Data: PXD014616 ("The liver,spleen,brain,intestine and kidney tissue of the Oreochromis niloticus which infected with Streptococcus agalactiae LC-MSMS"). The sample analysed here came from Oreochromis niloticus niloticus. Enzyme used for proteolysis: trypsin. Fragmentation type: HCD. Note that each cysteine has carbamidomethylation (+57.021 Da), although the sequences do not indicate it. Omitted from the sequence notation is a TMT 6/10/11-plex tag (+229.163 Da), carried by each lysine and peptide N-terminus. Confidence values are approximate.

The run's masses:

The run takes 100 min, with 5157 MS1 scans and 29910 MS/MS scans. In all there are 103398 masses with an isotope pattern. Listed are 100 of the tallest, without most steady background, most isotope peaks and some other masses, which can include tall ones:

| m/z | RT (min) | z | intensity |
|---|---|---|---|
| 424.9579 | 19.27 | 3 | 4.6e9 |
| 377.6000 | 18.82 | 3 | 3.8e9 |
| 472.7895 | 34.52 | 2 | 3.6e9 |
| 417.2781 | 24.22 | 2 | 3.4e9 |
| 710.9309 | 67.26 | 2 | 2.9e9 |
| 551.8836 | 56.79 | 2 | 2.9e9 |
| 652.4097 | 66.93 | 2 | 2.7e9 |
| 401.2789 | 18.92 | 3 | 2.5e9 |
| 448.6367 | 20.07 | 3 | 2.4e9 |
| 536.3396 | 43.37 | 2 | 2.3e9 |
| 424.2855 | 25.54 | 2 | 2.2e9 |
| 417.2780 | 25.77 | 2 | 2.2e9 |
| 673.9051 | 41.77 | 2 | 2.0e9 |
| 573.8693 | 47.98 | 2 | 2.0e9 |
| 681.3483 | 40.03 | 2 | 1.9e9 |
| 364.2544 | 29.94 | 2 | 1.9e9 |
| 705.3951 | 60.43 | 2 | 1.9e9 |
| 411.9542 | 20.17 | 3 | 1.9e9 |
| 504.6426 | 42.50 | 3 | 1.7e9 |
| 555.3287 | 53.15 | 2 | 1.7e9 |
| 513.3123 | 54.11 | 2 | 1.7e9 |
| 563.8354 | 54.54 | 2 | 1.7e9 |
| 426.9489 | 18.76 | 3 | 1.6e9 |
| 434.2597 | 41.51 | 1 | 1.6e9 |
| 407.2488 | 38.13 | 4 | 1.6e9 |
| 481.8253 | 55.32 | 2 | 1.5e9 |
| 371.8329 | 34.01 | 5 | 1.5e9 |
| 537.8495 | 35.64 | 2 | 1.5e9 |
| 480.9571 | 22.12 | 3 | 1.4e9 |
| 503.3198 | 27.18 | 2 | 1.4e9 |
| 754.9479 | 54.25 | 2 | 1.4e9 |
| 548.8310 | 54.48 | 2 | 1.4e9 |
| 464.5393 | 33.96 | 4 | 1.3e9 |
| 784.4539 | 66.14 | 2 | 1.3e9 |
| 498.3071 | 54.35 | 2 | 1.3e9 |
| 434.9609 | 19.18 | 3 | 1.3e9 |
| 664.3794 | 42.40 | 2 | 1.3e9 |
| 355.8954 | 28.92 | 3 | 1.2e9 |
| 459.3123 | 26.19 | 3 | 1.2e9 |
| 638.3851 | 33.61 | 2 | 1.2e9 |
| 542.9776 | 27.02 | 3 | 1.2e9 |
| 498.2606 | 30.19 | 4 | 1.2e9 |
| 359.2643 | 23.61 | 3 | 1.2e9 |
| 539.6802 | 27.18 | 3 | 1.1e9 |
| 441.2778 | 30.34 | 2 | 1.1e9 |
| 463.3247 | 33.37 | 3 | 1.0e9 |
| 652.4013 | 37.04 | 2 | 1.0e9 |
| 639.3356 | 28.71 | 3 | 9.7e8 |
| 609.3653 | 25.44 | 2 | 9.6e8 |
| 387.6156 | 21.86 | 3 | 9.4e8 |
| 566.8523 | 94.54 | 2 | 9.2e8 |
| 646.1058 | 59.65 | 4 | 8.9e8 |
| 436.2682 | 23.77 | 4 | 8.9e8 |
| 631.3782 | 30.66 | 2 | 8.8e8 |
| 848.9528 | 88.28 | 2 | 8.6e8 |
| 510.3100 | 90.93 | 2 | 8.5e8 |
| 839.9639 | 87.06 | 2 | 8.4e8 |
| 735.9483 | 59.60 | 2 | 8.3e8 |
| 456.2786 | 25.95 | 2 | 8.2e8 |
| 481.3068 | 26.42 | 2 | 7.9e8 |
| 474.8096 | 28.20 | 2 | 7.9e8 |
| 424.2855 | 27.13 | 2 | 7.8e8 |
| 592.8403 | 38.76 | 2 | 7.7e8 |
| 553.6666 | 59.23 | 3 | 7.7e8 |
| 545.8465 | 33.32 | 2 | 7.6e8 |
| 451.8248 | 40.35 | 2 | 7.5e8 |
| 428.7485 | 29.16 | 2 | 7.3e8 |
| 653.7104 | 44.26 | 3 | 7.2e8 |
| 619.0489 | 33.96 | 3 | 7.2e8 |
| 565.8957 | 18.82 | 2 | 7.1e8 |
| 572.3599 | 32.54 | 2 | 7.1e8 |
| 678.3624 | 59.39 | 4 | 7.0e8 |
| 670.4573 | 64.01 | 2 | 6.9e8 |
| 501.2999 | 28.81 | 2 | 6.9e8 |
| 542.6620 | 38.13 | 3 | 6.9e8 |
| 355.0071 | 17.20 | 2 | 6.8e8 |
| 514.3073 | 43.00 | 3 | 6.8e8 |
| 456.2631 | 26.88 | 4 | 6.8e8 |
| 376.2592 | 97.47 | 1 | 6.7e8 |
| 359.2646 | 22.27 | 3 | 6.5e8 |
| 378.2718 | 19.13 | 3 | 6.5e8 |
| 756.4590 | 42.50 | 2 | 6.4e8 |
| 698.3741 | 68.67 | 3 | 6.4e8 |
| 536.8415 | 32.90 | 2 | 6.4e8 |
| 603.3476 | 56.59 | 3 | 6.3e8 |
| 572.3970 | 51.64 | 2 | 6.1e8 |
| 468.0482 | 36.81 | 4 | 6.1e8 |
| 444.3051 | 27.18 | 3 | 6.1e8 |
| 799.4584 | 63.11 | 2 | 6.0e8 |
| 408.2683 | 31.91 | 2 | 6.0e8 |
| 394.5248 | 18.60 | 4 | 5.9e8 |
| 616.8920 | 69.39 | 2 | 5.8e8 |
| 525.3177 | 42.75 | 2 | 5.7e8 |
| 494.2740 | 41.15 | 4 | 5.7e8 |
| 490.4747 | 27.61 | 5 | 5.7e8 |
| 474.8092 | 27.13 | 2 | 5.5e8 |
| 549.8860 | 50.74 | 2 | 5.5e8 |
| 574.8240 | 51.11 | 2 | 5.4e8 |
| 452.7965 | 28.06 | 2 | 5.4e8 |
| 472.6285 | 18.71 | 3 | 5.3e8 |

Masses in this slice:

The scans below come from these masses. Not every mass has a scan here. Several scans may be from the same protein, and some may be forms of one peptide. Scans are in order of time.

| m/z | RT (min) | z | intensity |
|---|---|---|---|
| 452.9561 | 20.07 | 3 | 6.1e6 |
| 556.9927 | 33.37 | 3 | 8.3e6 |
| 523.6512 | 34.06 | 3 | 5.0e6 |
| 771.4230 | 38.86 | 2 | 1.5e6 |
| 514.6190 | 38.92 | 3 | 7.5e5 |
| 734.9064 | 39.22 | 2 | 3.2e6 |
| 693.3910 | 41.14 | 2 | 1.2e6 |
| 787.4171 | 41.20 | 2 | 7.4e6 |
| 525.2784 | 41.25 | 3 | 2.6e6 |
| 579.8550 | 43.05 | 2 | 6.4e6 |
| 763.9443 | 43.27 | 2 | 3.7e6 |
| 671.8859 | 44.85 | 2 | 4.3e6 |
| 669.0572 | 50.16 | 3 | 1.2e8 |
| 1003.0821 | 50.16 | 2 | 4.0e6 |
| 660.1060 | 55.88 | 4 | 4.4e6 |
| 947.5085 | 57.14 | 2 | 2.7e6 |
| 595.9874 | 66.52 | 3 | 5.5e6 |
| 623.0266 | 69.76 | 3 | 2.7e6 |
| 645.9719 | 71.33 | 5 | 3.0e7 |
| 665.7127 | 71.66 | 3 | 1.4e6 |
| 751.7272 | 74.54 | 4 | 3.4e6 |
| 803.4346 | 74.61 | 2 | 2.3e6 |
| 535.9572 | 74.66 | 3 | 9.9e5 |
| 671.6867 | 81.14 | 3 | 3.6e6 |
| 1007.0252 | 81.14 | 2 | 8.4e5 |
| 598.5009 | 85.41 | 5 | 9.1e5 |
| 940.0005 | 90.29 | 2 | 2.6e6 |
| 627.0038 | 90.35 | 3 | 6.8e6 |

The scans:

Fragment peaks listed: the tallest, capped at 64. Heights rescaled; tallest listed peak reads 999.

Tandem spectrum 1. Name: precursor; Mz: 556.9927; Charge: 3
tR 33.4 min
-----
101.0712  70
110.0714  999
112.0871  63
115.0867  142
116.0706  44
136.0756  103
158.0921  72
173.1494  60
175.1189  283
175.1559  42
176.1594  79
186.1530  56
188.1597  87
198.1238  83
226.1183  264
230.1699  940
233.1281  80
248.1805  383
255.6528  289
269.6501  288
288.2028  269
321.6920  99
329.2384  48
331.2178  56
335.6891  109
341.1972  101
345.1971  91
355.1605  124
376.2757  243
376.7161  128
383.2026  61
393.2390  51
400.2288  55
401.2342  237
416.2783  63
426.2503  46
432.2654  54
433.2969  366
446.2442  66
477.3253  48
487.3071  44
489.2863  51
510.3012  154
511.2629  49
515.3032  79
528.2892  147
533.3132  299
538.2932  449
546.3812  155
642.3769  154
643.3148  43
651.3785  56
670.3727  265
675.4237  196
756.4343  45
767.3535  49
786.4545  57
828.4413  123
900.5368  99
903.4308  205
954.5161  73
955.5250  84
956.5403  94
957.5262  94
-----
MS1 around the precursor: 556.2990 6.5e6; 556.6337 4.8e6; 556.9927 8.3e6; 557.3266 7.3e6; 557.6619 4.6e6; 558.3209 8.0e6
Peak assignments: [(101.0712, "Q immonium"), (110.0714, "H immonium"), (230.1699, "cleaved tag"), (331.2178, "b1"), (335.6891, "b4^2+"), (355.1605, "int(PQE)"), (376.2757, "y1"), (393.2390, "y5-18^2+"), (432.2654, "b2"), (433.2969, "y2"), (515.3032, "b3-18"), (533.3132, "b3"), (546.3812, "y3"), (642.3769, "a4"), (670.3727, "b4"), (675.4237, "y4"), (786.4545, "y5-17"), (900.5368, "y6")]
Peptide call: TTTHVPQELGK
Reliability: very strong, 99%
Close rivals: none found
Protein: CAAX prenyl protease (ZMPSTE24, I3J6J9)

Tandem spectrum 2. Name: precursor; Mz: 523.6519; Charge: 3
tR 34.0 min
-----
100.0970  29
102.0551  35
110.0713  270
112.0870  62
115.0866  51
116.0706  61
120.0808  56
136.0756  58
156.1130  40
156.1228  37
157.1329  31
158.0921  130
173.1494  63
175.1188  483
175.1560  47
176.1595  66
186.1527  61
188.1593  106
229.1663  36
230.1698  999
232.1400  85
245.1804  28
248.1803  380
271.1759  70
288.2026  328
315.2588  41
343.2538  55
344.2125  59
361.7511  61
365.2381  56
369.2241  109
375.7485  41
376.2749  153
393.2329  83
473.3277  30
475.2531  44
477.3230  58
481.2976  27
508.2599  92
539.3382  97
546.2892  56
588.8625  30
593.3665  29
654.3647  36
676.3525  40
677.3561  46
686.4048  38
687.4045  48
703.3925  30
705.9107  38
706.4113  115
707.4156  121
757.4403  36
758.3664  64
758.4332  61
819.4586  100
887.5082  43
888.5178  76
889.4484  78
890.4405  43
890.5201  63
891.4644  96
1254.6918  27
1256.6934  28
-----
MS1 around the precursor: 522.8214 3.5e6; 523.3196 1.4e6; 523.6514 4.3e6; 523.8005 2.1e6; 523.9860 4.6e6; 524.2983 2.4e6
Peak assignments: [(136.0756, "Y immonium"), (230.1698, "cleaved tag"), (365.2381, "a1"), (375.7485, "b2^2+"), (376.2749, "y1"), (393.2329, "b1"), (477.3230, "y2"), (481.2976, "b4^2+"), (588.8625, "y6^2+"), (819.4586, "y5")]
Peptide call: YKPNMTK
Reliability: moderate, 75%
Close rivals: none found
Protein: proteasome endopeptidase complex (psmb12, I3KVV2), if the peptide is right

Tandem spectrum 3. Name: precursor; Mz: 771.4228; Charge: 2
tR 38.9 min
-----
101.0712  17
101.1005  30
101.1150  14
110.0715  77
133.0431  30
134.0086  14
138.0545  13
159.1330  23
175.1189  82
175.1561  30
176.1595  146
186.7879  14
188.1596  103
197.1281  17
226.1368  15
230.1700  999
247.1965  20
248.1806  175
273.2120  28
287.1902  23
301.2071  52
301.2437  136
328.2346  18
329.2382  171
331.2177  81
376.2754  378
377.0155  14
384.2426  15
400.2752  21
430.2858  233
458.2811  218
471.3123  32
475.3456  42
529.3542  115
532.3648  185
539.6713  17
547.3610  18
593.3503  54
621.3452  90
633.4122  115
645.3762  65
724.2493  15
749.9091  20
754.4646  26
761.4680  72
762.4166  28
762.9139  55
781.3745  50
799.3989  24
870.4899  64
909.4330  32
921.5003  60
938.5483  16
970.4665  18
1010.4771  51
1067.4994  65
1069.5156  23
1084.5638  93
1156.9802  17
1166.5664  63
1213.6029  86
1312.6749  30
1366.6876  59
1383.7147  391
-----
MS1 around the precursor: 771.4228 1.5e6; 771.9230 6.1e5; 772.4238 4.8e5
Peak assignments: [(101.0712, "Q immonium"), (133.0431, "C(cam) immonium"), (230.1700, "cleaved tag"), (301.2437, "a1"), (329.2382, "b1"), (376.2754, "y1"), (430.2858, "a2"), (458.2811, "b2"), (475.3456, "y2"), (532.3648, "y3"), (593.3503, "a3"), (621.3452, "b3"), (633.4122, "y4"), (761.4680, "y5"), (762.4166, "parent-18^2+"), (762.9139, "parent-17^2+"), (781.3745, "b4"), (909.4330, "b5"), (921.5003, "y6"), (1010.4771, "b6"), (1067.4994, "b7"), (1084.5638, "y7"), (1166.5664, "b8"), (1213.6029, "y8")]
Peptide call: VEYCQTGVK
Reliability: very strong, 99%
Close rivals: none found
Protein: 10-formyltetrahydrofolate dehydrogenase (ALDH1L1, A0A669CNF8)

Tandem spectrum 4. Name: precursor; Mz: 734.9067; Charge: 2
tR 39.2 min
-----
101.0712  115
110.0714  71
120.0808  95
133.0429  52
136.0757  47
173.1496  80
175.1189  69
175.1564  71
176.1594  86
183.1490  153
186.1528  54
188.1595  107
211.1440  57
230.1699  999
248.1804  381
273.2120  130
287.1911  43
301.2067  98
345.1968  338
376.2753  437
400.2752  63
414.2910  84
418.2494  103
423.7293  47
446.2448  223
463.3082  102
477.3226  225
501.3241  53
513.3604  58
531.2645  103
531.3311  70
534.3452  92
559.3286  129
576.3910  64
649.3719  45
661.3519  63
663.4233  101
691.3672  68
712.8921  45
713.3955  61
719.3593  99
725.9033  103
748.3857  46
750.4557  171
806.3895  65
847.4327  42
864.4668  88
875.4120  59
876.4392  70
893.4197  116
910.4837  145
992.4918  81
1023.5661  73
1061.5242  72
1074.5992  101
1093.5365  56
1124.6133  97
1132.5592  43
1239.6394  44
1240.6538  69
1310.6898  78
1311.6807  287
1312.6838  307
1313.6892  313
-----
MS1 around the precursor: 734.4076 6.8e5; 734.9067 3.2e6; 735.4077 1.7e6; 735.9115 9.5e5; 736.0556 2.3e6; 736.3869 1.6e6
Peak assignments: [(133.0429, "C(cam) immonium"), (230.1699, "cleaved tag"), (345.1968, "b1"), (376.2753, "y1"), (418.2494, "a2"), (446.2448, "b2"), (477.3226, "y2"), (531.3311, "a3"), (559.3286, "b3"), (576.3910, "y3"), (663.4233, "y4"), (691.3672, "a4"), (719.3593, "b4"), (725.9033, "parent-18^2+"), (750.4557, "y5"), (806.3895, "b5"), (875.4120, "b6-18"), (893.4197, "b6"), (910.4837, "y6"), (992.4918, "b7"), (1023.5661, "y7"), (1093.5365, "b8"), (1124.6133, "y8")]
Peptide call: DTLCSSVTK
Reliability: very strong, 99%
Close rivals: none found
Protein: Transmembrane protein 179Ba (tmem179ba, I3K787)

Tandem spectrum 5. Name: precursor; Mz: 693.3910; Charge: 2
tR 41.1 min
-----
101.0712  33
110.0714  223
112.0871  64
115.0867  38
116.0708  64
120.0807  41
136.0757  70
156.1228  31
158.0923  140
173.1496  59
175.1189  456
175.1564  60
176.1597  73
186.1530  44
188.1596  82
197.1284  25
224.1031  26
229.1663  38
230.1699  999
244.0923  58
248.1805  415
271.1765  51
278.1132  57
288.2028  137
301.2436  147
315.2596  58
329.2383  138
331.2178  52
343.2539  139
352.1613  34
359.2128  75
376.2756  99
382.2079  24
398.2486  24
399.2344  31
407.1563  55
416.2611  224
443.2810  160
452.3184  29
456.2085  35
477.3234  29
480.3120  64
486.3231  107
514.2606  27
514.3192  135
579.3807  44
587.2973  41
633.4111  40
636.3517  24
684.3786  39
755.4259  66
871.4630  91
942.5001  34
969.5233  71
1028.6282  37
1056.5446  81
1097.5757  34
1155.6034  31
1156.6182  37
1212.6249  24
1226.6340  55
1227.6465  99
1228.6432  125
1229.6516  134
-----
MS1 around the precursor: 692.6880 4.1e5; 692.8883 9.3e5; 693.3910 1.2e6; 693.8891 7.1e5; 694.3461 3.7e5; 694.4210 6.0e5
Peak assignments: [(101.0712, "Q immonium"), (112.0871, "R-17 immonium"), (158.0923, "y1-17"), (175.1189, "y1"), (230.1699, "cleaved tag"), (271.1765, "y2-17"), (288.2028, "y2"), (301.2436, "a1"), (329.2383, "b1"), (398.2486, "y3-18"), (399.2344, "y3-17"), (416.2611, "y3"), (443.2810, "b2"), (456.2085, "int(PGSVD)"), (486.3231, "a3"), (514.2606, "y4-17"), (514.3192, "b3"), (684.3786, "parent-17^2+"), (755.4259, "b6"), (871.4630, "y8"), (942.5001, "y9"), (969.5233, "b8"), (1056.5446, "y10"), (1097.5757, "b9")]
Peptide call: VNAPGSVDQLR isolated at M+1
Reliability: very strong, 99%
Close rivals: none found
Protein: Nucleobindin-1 (NUCB1, A0A669FA71)

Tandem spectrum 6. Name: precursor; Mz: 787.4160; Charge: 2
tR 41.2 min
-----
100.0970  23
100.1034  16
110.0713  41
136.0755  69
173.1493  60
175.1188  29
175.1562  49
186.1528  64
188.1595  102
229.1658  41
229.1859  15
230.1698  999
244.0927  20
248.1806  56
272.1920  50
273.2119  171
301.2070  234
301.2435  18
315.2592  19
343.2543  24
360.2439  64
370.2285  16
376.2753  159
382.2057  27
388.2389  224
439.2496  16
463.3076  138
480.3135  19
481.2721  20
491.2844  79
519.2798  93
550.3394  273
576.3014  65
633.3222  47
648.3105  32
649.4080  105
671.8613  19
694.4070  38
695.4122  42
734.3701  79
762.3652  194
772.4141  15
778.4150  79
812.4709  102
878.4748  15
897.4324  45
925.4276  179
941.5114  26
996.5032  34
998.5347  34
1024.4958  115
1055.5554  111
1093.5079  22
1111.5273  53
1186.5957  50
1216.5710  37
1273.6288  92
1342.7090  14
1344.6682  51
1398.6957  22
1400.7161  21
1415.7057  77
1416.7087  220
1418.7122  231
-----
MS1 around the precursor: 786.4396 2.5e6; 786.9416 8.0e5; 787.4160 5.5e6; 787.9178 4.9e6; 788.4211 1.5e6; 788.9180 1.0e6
Peak assignments: [(136.0755, "Y immonium"), (230.1698, "cleaved tag"), (244.0927, "int(GGE)"), (273.2119, "a1"), (301.2070, "b1"), (360.2439, "a2"), (370.2285, "b2-18"), (376.2753, "y1"), (388.2389, "b2"), (463.3076, "y2"), (491.2844, "a3"), (519.2798, "b3"), (550.3394, "y3"), (576.3014, "b4"), (633.3222, "b5"), (649.4080, "y4"), (734.3701, "a6"), (762.3652, "b6"), (778.4150, "parent-18^2+"), (812.4709, "y5"), (897.4324, "a7"), (925.4276, "b7"), (941.5114, "y6"), (996.5032, "a8"), (998.5347, "y7"), (1024.4958, "b8"), (1055.5554, "y8"), (1093.5079, "b9-18"), (1111.5273, "b9"), (1186.5957, "y9"), (1273.6288, "y10")]
Peptide call: ASMGGEYVSSK
Reliability: very strong, 99%
Close rivals: none found
Protein: proteasome endopeptidase complex (psmb12, I3KVV2)

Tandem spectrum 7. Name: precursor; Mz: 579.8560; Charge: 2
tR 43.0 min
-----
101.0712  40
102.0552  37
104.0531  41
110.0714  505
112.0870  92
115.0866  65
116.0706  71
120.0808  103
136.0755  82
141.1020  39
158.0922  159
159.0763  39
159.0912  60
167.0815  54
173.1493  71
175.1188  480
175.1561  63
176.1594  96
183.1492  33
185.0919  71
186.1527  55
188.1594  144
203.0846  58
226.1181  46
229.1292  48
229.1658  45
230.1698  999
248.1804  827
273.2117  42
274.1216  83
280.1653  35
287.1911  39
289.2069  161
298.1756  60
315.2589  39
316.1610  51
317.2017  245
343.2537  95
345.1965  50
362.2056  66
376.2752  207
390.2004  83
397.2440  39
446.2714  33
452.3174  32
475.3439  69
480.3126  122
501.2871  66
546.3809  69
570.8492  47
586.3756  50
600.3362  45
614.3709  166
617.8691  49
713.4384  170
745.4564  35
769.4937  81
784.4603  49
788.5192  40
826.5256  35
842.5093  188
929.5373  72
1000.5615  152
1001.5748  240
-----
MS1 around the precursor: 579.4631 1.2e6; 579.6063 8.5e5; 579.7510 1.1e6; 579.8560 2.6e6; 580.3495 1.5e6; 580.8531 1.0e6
Peak assignments: [(112.0870, "R-17 immonium"), (158.0922, "y1-17"), (175.1188, "y1"), (229.1292, "y2-17"), (230.1698, "cleaved tag"), (280.1653, "int(PSI-18)"), (289.2069, "a1"), (298.1756, "int(PSI)"), (316.1610, "y3-17"), (317.2017, "b1"), (397.2440, "int(PSIV)"), (446.2714, "y4"), (501.2871, "b3"), (570.8492, "parent-18^2+"), (586.3756, "a4"), (614.3709, "b4"), (713.4384, "b5"), (745.4564, "y7"), (826.5256, "b6"), (842.5093, "y8")]
Peptide call: SPSIVLSAR
Reliability: very strong, 99%
Close rivals: none found
Protein: Dolichyl-diphosphooligosaccharide--protein glycosyltransferase subunit STT3A (STT3A, A0A669EXS3)

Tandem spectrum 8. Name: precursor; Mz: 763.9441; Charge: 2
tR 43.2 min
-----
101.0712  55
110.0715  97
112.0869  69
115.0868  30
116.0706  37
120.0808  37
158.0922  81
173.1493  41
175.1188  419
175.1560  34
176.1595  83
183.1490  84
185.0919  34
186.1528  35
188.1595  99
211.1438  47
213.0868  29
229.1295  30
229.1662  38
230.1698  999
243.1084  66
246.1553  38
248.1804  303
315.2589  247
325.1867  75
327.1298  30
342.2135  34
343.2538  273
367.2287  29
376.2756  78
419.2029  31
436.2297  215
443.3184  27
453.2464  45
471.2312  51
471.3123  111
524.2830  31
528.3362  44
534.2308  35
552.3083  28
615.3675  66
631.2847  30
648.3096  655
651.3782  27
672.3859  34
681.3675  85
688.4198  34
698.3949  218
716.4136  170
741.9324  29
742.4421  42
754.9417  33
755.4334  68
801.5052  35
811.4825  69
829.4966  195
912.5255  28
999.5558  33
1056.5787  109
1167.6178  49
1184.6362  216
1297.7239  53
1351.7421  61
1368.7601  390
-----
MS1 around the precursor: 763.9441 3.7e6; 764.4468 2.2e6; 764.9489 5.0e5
Peak assignments: [(101.0712, "Q immonium"), (112.0869, "R-17 immonium"), (158.0922, "y1-17"), (175.1188, "y1"), (229.1295, "y2-17"), (230.1698, "cleaved tag"), (246.1553, "y2"), (315.2589, "a1"), (325.1867, "int(PIN)"), (343.2538, "b1"), (443.3184, "a2"), (453.2464, "int(PINQ)"), (471.2312, "y4-17"), (471.3123, "b2"), (524.2830, "int(PINQA)"), (528.3362, "b3"), (615.3675, "b4"), (681.3675, "y6-17"), (688.4198, "a5"), (698.3949, "y6"), (716.4136, "b5"), (754.9417, "parent-18^2+"), (755.4334, "parent-17^2+"), (801.5052, "a6"), (811.4825, "y7"), (829.4966, "b6"), (912.5255, "y8"), (999.5558, "y9"), (1056.5787, "y10"), (1167.6178, "y11-17"), (1184.6362, "y11")]
Peptide call: IQGSTIPINQAR
Reliability: very strong, 99%
Close rivals: none found
Protein: 10-formyltetrahydrofolate dehydrogenase (ALDH1L1, A0A669CNF8)

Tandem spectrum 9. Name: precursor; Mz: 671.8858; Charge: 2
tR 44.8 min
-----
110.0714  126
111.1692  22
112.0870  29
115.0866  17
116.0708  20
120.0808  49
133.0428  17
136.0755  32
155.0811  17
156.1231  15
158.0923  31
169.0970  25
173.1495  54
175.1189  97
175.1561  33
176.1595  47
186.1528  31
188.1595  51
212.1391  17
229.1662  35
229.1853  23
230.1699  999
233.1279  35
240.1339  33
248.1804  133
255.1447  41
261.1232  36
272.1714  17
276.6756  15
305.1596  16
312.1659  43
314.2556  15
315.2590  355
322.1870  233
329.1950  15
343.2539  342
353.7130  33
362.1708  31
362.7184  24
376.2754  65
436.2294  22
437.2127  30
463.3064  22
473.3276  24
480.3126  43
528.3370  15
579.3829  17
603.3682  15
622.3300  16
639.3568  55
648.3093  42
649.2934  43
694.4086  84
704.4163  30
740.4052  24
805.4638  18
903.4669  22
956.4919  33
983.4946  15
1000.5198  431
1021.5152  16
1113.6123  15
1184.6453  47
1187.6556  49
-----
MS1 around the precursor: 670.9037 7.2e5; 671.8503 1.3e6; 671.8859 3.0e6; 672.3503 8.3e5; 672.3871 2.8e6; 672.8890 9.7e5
Peak assignments: [(112.0870, "R-17 immonium"), (136.0755, "Y immonium"), (158.0923, "y1-17"), (175.1189, "y1"), (230.1699, "cleaved tag"), (240.1339, "int(PAA)"), (255.1447, "y2-17"), (272.1714, "y2"), (312.1659, "y3-17"), (315.2590, "a1"), (329.1950, "y3"), (343.2539, "b1"), (362.1708, "int(PYT)"), (603.3682, "b3"), (622.3300, "y7-17"), (639.3568, "y7"), (704.4163, "b4"), (740.4052, "y8"), (903.4669, "y9"), (983.4946, "y10-17"), (1000.5198, "y10")]
Peptide call: IPYTPAAAGPR
Reliability: very strong, 99%
Close rivals: none found
Protein: UDP-glucose 6-dehydrogenase (UGDH, A0A669C260)

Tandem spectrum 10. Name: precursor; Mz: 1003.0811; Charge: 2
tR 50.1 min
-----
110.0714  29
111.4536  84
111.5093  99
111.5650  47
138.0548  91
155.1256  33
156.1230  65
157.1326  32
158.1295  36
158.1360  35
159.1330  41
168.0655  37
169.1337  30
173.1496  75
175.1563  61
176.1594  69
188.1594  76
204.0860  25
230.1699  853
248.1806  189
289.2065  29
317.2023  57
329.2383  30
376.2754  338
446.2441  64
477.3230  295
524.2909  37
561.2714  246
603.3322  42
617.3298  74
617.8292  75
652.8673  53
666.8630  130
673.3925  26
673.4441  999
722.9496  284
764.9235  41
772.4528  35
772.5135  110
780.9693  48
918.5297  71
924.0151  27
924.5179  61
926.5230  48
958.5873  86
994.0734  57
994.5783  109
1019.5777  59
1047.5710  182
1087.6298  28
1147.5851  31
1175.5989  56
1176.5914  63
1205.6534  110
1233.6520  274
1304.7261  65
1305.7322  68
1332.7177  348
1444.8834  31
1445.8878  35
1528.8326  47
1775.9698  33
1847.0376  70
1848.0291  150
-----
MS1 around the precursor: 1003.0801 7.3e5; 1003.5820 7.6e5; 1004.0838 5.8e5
Peak assignments: [(230.1699, "cleaved tag"), (289.2065, "a1"), (317.2023, "b1"), (376.2754, "y1"), (446.2441, "b2"), (477.3230, "y2"), (524.2909, "b5^2+"), (561.2714, "b3"), (617.3298, "b6^2+"), (617.8292, "b6^2+ iso1"), (666.8630, "b7^2+"), (673.4441, "y4"), (722.9496, "y8^2+"), (764.9235, "b9^2+"), (772.4528, "int(KEWV)"), (772.5135, "y5"), (918.5297, "b4"), (958.5873, "y6"), (994.0734, "parent-18^2+"), (994.5783, "parent-18^2+ iso1"), (1019.5777, "a5"), (1047.5710, "b5"), (1087.6298, "y7"), (1205.6534, "a6"), (1233.6520, "b6"), (1304.7261, "a7"), (1305.7322, "a7 iso1"), (1332.7177, "b7"), (1444.8834, "y8"), (1445.8878, "y8 iso1"), (1528.8326, "b9")]
Peptide call: SEDKEWVPVTK
Reliability: very strong, 99%
Close rivals: none found
Protein: Small ribosomal subunit protein uS5 (RPS2, I3J219)

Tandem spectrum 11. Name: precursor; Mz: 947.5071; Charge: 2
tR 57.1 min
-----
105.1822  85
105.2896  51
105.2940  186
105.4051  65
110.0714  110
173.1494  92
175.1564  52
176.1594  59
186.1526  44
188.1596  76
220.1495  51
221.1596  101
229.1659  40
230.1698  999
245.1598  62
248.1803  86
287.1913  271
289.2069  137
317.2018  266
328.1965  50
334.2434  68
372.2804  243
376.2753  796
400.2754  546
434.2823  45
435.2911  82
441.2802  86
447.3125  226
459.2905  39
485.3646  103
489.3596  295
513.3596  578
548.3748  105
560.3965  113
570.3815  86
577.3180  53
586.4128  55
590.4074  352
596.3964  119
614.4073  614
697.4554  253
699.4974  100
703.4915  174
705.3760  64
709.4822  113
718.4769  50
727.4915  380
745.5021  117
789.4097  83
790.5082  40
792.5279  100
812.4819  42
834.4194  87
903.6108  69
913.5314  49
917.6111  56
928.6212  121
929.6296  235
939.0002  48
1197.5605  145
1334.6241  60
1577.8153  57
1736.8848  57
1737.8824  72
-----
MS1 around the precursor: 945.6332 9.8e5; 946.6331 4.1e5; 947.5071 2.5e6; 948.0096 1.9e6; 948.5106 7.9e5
Peak assignments: [(110.0714, "H immonium"), (230.1698, "cleaved tag"), (289.2069, "a1"), (317.2018, "b1"), (376.2753, "y1"), (447.3125, "y2"), (560.3965, "y3"), (577.3180, "b3"), (697.4554, "y4"), (705.3760, "b4"), (789.4097, "y11^2+"), (812.4819, "y5"), (834.4194, "b5"), (913.5314, "y6"), (939.0002, "parent-17^2+"), (1197.5605, "b8"), (1334.6241, "b9"), (1577.8153, "y11")]
Peptide call: SPYQEFTDHLAK
Reliability: very strong, 99%
Close rivals: none found
Protein: Small ribosomal subunit protein uS5 (RPS2, I3J219)

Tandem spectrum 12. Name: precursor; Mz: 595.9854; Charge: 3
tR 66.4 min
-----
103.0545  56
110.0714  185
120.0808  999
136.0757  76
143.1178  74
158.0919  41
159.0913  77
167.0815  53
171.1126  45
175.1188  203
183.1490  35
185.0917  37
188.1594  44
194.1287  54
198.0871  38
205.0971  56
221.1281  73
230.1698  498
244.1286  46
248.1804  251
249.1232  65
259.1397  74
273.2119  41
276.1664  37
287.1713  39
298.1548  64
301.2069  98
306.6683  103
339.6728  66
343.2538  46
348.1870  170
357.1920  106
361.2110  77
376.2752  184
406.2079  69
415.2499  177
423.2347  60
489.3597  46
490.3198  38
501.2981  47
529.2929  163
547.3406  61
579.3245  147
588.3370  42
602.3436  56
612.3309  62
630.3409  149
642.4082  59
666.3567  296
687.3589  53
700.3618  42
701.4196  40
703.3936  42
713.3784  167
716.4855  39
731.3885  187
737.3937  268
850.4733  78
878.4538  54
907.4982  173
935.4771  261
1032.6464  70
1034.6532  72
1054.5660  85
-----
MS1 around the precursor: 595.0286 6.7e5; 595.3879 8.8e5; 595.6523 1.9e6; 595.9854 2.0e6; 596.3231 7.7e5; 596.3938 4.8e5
Peak assignments: [(120.0808, "F immonium"), (143.1178, "int(GL-28)"), (158.0919, "y1-17"), (171.1126, "int(GL)"), (175.1188, "y1"), (205.0971, "int(FG)"), (221.1281, "int(TF-28)"), (230.1698, "cleaved tag"), (244.1286, "int(SGV)"), (249.1232, "int(TF)"), (259.1397, "y2-17"), (273.2119, "a1"), (276.1664, "y2"), (301.2069, "b1"), (406.2079, "y3-17"), (415.2499, "b2"), (423.2347, "y3"), (501.2981, "a3"), (529.2929, "b3"), (579.3245, "y5"), (602.3436, "a4"), (612.3309, "b4-18"), (630.3409, "b4"), (666.3567, "y6"), (703.3936, "a5"), (713.3784, "b5-18"), (731.3885, "b5"), (737.3937, "y7"), (850.4733, "y8"), (878.4538, "b6"), (907.4982, "y9"), (935.4771, "b7"), (1054.5660, "y10")]
Peptide call: ANNTTFGLASGVFTR isolated at M+1
Reliability: strong, 90%
Close rivals: none found
Protein: Aldehyde dehydrogenase 9 family, member A1a, tandem duplicate 2 (ALDH9A1, A0A669D9C5)

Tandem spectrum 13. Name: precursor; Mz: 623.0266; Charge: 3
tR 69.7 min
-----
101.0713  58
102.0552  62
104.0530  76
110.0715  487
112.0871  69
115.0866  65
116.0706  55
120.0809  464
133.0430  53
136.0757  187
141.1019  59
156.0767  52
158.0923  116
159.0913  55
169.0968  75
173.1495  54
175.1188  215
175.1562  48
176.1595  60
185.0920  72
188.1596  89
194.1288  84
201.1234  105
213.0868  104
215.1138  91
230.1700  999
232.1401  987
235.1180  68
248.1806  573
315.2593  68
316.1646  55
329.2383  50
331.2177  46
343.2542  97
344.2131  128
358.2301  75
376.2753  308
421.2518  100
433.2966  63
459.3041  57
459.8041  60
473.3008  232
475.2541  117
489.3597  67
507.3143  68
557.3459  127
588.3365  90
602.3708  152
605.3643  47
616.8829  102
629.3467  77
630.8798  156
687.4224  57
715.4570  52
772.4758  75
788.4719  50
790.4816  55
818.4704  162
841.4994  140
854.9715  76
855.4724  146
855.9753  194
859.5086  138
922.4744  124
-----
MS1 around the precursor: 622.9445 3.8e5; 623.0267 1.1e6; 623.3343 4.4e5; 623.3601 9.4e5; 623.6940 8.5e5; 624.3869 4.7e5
Peak assignments: [(104.0530, "M immonium"), (112.0871, "R-17 immonium"), (120.0809, "F immonium"), (158.0923, "y1-17"), (175.1188, "y1"), (215.1138, "y2-17"), (230.1700, "cleaved tag"), (232.1401, "y2"), (316.1646, "int(PAF)"), (344.2131, "b1"), (473.3008, "b4^2+"), (475.2541, "b2"), (557.3459, "b6^2+"), (588.3365, "b3"), (630.8798, "b7^2+"), (687.4224, "b8^2+"), (818.4704, "b10^2+"), (922.4744, "y8")]
Peptide call: NMLKPAFIFDGR
Reliability: very strong, 99%
Close rivals: none found
Protein: UDP-glucose 6-dehydrogenase (UGDH, A0A669C260)

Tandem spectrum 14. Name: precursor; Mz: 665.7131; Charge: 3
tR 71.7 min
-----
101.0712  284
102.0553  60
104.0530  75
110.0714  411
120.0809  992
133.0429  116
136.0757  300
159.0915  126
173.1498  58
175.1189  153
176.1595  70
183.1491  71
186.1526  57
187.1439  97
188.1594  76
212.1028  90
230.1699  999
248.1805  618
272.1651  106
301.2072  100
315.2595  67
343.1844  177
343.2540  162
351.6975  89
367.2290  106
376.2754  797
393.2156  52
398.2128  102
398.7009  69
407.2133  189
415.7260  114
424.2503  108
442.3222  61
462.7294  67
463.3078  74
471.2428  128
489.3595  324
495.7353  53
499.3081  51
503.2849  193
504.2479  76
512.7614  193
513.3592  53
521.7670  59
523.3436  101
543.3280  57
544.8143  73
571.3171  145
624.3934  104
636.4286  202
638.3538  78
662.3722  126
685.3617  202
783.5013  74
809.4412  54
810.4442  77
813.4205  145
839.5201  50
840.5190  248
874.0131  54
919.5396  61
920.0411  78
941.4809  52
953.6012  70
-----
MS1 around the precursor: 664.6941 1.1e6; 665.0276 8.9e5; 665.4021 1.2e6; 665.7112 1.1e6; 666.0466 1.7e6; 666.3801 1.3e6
Peak assignments: [(101.0712, "Q immonium"), (110.0714, "H immonium"), (120.0809, "F immonium"), (230.1699, "cleaved tag"), (343.1844, "b4^2+"), (367.2290, "b1"), (376.2754, "y1"), (398.2128, "b5-18^2+"), (398.7009, "b5-17^2+"), (407.2133, "b5^2+"), (424.2503, "b2"), (462.7294, "b6-17^2+"), (471.2428, "b6^2+"), (489.3595, "y2"), (512.7614, "b7-18^2+"), (521.7670, "b7^2+"), (543.3280, "a3"), (571.3171, "b3"), (636.4286, "y3"), (685.3617, "b4"), (783.5013, "y4"), (813.4205, "b5"), (840.5190, "y5"), (941.4809, "b6"), (953.6012, "y6")]
Peptide call: HGFNQQTLGFFLK
Reliability: very strong, 99%
Close rivals: none found
Protein: CAAX prenyl protease (ZMPSTE24, I3J6J9)

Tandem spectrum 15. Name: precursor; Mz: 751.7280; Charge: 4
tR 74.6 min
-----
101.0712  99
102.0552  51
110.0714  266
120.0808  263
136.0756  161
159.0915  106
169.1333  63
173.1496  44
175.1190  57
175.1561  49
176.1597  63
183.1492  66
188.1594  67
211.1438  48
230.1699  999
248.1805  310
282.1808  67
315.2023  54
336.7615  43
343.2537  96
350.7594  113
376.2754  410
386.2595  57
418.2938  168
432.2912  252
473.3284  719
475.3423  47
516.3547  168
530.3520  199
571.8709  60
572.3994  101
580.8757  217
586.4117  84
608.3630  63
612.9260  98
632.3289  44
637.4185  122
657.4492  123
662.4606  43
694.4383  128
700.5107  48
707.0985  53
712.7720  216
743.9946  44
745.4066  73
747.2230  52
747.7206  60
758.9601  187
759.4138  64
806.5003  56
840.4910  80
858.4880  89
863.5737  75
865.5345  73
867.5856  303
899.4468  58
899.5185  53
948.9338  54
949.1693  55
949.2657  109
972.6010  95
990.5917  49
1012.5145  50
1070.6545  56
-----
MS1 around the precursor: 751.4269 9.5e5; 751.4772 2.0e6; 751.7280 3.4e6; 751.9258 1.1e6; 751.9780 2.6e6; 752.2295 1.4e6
Peak assignments: [(102.0552, "E immonium"), (136.0756, "Y immonium"), (183.1492, "int(PI-28)"), (211.1438, "int(PI)"), (230.1699, "cleaved tag"), (282.1808, "int(PIA)"), (343.2537, "b1"), (350.7594, "b2^2+"), (376.2754, "y1"), (432.2912, "b3^2+"), (473.3284, "y2"), (530.3520, "b5^2+"), (571.8709, "b6-18^2+"), (580.8757, "b6^2+"), (586.4117, "y3"), (612.9260, "y7^2+"), (637.4185, "b7^2+"), (657.4492, "y4"), (662.4606, "y8^2+"), (694.4383, "b8^2+"), (700.5107, "b2"), (712.7720, "b12^3+"), (743.9946, "y9^2+"), (747.2230, "parent-17^4+"), (758.9601, "b9^2+"), (806.5003, "b15^3+"), (840.4910, "b10^2+"), (863.5737, "b3"), (865.5345, "y11^2+"), (867.5856, "y6"), (972.6010, "y13^2+"), (1070.6545, "y15^2+")]
Peptide call: LKYPVTLNEYVKPIALPK isolated at M+1
Reliability: very strong, 99%
Close rivals: none found
Protein: trypsin (LOC100699793, A0A669FAH6)

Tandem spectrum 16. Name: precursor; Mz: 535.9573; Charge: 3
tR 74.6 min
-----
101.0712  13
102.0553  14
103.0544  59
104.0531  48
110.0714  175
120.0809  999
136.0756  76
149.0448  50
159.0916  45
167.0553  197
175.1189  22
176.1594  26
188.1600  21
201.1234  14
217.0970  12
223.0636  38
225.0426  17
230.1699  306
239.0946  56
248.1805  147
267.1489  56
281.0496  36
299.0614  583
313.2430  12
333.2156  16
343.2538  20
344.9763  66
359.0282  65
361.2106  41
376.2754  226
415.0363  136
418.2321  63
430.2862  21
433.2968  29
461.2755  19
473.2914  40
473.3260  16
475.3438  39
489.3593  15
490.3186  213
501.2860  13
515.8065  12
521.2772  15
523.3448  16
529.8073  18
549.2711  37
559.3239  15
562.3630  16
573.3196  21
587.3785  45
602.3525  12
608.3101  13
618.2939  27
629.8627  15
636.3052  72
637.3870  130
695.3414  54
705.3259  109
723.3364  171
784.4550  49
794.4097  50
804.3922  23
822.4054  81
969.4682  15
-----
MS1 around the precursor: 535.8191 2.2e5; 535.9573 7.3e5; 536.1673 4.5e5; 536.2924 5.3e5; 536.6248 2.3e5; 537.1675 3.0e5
Peak assignments: [(104.0531, "M immonium"), (120.0809, "F immonium"), (230.1699, "cleaved tag"), (333.2156, "a1"), (361.2106, "b1"), (376.2754, "y1"), (418.2321, "b2"), (473.2914, "y2-17"), (490.3186, "y2"), (521.2772, "a3"), (549.2711, "b3"), (608.3101, "a4"), (618.2939, "b4-18"), (636.3052, "b4"), (637.3870, "y3"), (695.3414, "a5"), (705.3259, "b5-18"), (723.3364, "b5"), (784.4550, "y4"), (794.4097, "a6"), (804.3922, "b6-18"), (822.4054, "b6"), (969.4682, "b7")]
Peptide call: MGMSSVFFNK
Reliability: very strong, 99%
Close rivals: none found
Protein: 10-formyltetrahydrofolate dehydrogenase (ALDH1L1, A0A669CNF8)

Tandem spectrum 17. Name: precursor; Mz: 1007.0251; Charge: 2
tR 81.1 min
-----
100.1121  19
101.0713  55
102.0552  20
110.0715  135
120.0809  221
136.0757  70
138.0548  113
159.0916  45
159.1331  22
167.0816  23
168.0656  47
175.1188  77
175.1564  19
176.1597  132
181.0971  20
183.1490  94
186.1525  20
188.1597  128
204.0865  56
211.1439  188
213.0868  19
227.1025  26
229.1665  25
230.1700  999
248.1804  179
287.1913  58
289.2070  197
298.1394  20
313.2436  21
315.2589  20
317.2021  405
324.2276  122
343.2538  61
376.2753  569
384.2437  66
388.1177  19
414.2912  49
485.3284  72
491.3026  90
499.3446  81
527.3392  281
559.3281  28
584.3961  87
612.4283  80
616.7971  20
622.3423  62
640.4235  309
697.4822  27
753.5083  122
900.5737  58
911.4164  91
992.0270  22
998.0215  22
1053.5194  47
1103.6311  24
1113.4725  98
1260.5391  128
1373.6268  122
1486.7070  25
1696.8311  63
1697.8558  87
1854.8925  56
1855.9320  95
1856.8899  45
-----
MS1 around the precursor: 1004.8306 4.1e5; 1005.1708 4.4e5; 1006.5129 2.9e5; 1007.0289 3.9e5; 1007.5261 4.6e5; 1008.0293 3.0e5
Peak assignments: [(102.0552, "E immonium"), (120.0809, "F immonium"), (183.1490, "int(PL-28)"), (211.1439, "int(PL)"), (230.1700, "cleaved tag"), (289.2070, "a1"), (317.2021, "b1"), (324.2276, "int(PLI)"), (376.2753, "y1"), (491.3026, "y2"), (499.3446, "a3"), (527.3392, "b3"), (612.4283, "a4"), (622.3423, "y3"), (640.4235, "b4"), (753.5083, "b5"), (900.5737, "b6"), (911.4164, "y5"), (998.0215, "parent-18^2+"), (1113.4725, "y7"), (1260.5391, "y8"), (1373.6268, "y9"), (1486.7070, "y10")]
Peptide call: SPLIIFSDCEMDK
Reliability: very strong, 99%
Close rivals: none found
Protein: 10-formyltetrahydrofolate dehydrogenase (ALDH1L1, A0A669CNF8)

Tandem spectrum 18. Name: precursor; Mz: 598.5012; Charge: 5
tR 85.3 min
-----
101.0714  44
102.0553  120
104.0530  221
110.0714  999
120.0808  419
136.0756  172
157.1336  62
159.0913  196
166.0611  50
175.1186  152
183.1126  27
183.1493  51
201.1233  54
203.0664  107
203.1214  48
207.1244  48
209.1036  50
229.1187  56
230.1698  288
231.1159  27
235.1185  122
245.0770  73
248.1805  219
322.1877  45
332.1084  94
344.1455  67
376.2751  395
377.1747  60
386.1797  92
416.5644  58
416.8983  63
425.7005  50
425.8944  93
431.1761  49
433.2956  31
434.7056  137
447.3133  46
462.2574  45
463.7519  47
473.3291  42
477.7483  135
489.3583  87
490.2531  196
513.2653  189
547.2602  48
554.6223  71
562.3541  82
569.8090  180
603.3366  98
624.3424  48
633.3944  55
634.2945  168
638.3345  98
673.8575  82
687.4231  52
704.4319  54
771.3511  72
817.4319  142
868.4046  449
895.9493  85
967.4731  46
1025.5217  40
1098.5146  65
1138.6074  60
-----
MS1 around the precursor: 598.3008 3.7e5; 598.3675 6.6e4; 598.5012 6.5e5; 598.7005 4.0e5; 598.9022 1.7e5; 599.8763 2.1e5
Peak assignments: no assignments
Peptide call: not identified

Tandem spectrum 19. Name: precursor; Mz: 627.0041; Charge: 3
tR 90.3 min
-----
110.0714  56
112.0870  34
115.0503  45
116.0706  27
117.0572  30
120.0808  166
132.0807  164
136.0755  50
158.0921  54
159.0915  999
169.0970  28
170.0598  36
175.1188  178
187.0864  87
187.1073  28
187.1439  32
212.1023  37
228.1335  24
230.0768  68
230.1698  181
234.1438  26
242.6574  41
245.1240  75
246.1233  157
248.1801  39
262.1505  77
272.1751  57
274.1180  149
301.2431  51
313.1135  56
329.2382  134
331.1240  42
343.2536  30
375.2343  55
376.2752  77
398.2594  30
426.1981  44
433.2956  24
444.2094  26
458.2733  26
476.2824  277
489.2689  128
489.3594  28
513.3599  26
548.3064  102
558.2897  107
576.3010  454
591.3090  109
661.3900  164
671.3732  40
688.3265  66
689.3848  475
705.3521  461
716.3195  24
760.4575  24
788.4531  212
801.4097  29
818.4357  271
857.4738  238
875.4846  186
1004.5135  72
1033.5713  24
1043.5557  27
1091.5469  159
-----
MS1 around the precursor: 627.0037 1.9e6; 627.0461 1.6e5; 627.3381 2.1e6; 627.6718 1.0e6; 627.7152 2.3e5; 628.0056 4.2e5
Peak assignments: [(112.0870, "R-17 immonium"), (158.0921, "y1-17"), (159.0915, "W immonium"), (169.0970, "int(VS-18)"), (175.1188, "y1"), (187.1073, "int(VS)"), (228.1335, "int(IN)"), (230.0768, "int(ND)"), (230.1698, "cleaved tag"), (245.1240, "y2-17"), (246.1233, "int(SW-28)"), (262.1505, "y2"), (274.1180, "int(SW)"), (301.2431, "a1"), (313.1135, "int(NDT-18)"), (329.2382, "b1"), (331.1240, "int(NDT)"), (375.2343, "y3"), (444.2094, "int(INDT)"), (458.2733, "y4-18"), (476.2824, "y4"), (489.2689, "b2"), (548.3064, "a3"), (558.2897, "b3-18"), (576.3010, "b3"), (591.3090, "y5"), (661.3900, "a4"), (671.3732, "b4-18"), (688.3265, "y6-17"), (689.3848, "b4"), (705.3521, "y6"), (760.4575, "a5"), (788.4531, "b5"), (801.4097, "y7-17"), (818.4357, "y7"), (857.4738, "b6-18"), (875.4846, "b6"), (1004.5135, "y8"), (1043.5557, "b7-18"), (1091.5469, "y9")]
Peptide call: VCSLVSWINDTISR
Reliability: very strong, 99%
Close rivals: none found
Protein: trypsin (LOC100699793, A0A669FAH6)

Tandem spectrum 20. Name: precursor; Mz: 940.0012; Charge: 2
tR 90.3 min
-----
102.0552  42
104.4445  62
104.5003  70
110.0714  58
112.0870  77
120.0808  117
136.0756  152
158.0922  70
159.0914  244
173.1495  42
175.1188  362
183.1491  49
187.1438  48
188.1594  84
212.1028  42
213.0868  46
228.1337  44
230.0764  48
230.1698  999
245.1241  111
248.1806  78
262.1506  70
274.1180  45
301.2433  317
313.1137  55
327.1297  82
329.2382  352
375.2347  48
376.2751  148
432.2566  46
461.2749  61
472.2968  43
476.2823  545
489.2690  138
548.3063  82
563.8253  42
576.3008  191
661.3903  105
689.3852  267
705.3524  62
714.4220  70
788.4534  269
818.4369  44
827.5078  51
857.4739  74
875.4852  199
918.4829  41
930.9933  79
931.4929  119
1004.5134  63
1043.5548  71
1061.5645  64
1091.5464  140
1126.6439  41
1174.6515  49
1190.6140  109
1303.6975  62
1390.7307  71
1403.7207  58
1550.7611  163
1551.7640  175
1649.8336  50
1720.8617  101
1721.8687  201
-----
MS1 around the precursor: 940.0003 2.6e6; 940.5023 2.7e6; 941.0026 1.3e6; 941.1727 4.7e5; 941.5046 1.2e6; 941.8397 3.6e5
The same neutral mass as scan 19, at another charge and at about the same time. Recurring here: that scan's y1, y2, y3, y4, y6, y7, y8 and y9.
Peak assignments: [(112.0870, "R-17 immonium"), (158.0922, "y1-17"), (159.0914, "W immonium"), (175.1188, "y1"), (228.1337, "int(IN)"), (230.0764, "int(ND)"), (230.1698, "cleaved tag"), (245.1241, "y2-17"), (262.1506, "y2"), (274.1180, "int(SW)"), (301.2433, "a1"), (329.2382, "b1"), (375.2347, "y3"), (461.2749, "a2"), (476.2823, "y4"), (489.2690, "b2"), (548.3063, "a3"), (576.3008, "b3"), (661.3903, "a4"), (689.3852, "b4"), (705.3524, "y6"), (788.4534, "b5"), (818.4369, "y7"), (857.4739, "b6-18"), (875.4852, "b6"), (930.9933, "parent-18^2+"), (931.4929, "parent-17^2+"), (1004.5134, "y8"), (1043.5548, "b7-18"), (1061.5645, "b7"), (1091.5464, "y9"), (1174.6515, "b8"), (1190.6140, "y10"), (1303.6975, "y11"), (1390.7307, "y12"), (1403.7207, "b10"), (1550.7611, "y13"), (1551.7640, "y13 iso1")]
Peptide call: VCSLVSWINDTISR
Reliability: very strong, 99%
Close rivals: none found
Protein: trypsin (LOC100699793, A0A669FAH6)

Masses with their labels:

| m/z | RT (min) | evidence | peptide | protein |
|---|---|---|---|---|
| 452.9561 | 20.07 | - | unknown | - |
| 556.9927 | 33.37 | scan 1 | TTTHVPQELGK | ZMPSTE24 |
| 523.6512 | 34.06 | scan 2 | YKPNMTK (uncertain) | psmb12, if the peptide is right |
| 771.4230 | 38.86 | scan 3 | VEYCQTGVK | ALDH1L1 |
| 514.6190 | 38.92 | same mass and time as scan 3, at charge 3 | VEYCQTGVK | ALDH1L1 |
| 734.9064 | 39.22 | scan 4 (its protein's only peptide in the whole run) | DTLCSSVTK | tmem179ba (rests on one peptide) |
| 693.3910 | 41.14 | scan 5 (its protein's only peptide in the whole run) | VNAPGSVDQLR isolated at M+1 | NUCB1 (rests on one peptide) |
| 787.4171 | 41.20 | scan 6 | ASMGGEYVSSK | psmb12 |
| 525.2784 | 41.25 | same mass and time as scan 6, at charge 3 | ASMGGEYVSSK | psmb12 |
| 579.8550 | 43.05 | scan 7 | SPSIVLSAR | STT3A |
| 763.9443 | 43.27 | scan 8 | IQGSTIPINQAR | ALDH1L1 |
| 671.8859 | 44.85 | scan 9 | IPYTPAAAGPR | UGDH |
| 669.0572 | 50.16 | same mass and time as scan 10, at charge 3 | SEDKEWVPVTK | RPS2 |
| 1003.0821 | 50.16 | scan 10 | SEDKEWVPVTK | RPS2 |
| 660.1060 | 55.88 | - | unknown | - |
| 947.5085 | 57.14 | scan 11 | SPYQEFTDHLAK | RPS2 |
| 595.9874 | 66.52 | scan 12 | ANNTTFGLASGVFTR isolated at M+1 | ALDH9A1 |
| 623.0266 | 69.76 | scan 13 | NMLKPAFIFDGR | UGDH |
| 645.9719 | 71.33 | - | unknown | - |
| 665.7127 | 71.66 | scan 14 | HGFNQQTLGFFLK | ZMPSTE24 |
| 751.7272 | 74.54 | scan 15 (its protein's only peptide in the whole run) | LKYPVTLNEYVKPIALPK isolated at M+1 | trypsin (A0A669FAH6) (rests on one peptide) |
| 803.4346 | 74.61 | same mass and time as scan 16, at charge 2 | MGMSSVFFNK | ALDH1L1 |
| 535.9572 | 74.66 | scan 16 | MGMSSVFFNK | ALDH1L1 |
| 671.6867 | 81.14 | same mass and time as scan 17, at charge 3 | SPLIIFSDCEMDK | ALDH1L1 |
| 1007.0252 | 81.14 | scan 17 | SPLIIFSDCEMDK | ALDH1L1 |
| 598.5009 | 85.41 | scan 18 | unknown | - |
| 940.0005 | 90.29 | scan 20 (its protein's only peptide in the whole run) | VCSLVSWINDTISR | trypsin (A0A669FAH6) (rests on one peptide) |
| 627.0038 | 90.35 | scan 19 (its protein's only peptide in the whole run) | VCSLVSWINDTISR | trypsin (A0A669FAH6) (rests on one peptide) |

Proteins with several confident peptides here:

- Scans 1 and 14: 2 peptides of CAAX prenyl protease (ZMPSTE24, I3J6J9). These scans cover residues 46-56 and 152-164 of its 471 residues.
- Scans 3, 8, 16 and 17: 4 peptides of 10-formyltetrahydrofolate dehydrogenase (ALDH1L1, A0A669CNF8). These scans cover residues 555-566, 693-705, 709-718 and 774-782 of its 906 residues.
- Scans 9 and 13: 2 peptides of UDP-glucose 6-dehydrogenase (UGDH, A0A669C260). These scans cover residues 433-444 and 473-483 of its 496 residues.
- Scans 10 and 11: 2 peptides of Small ribosomal subunit protein uS5 (RPS2, I3J219). These scans cover residues 41-51 and 250-261 of its 279 residues.
- Scans 15, 19 and 20: 2 peptides of trypsin (LOC100699793, A0A669FAH6). These scans cover residues 113-130 and 231-244 of its 246 residues.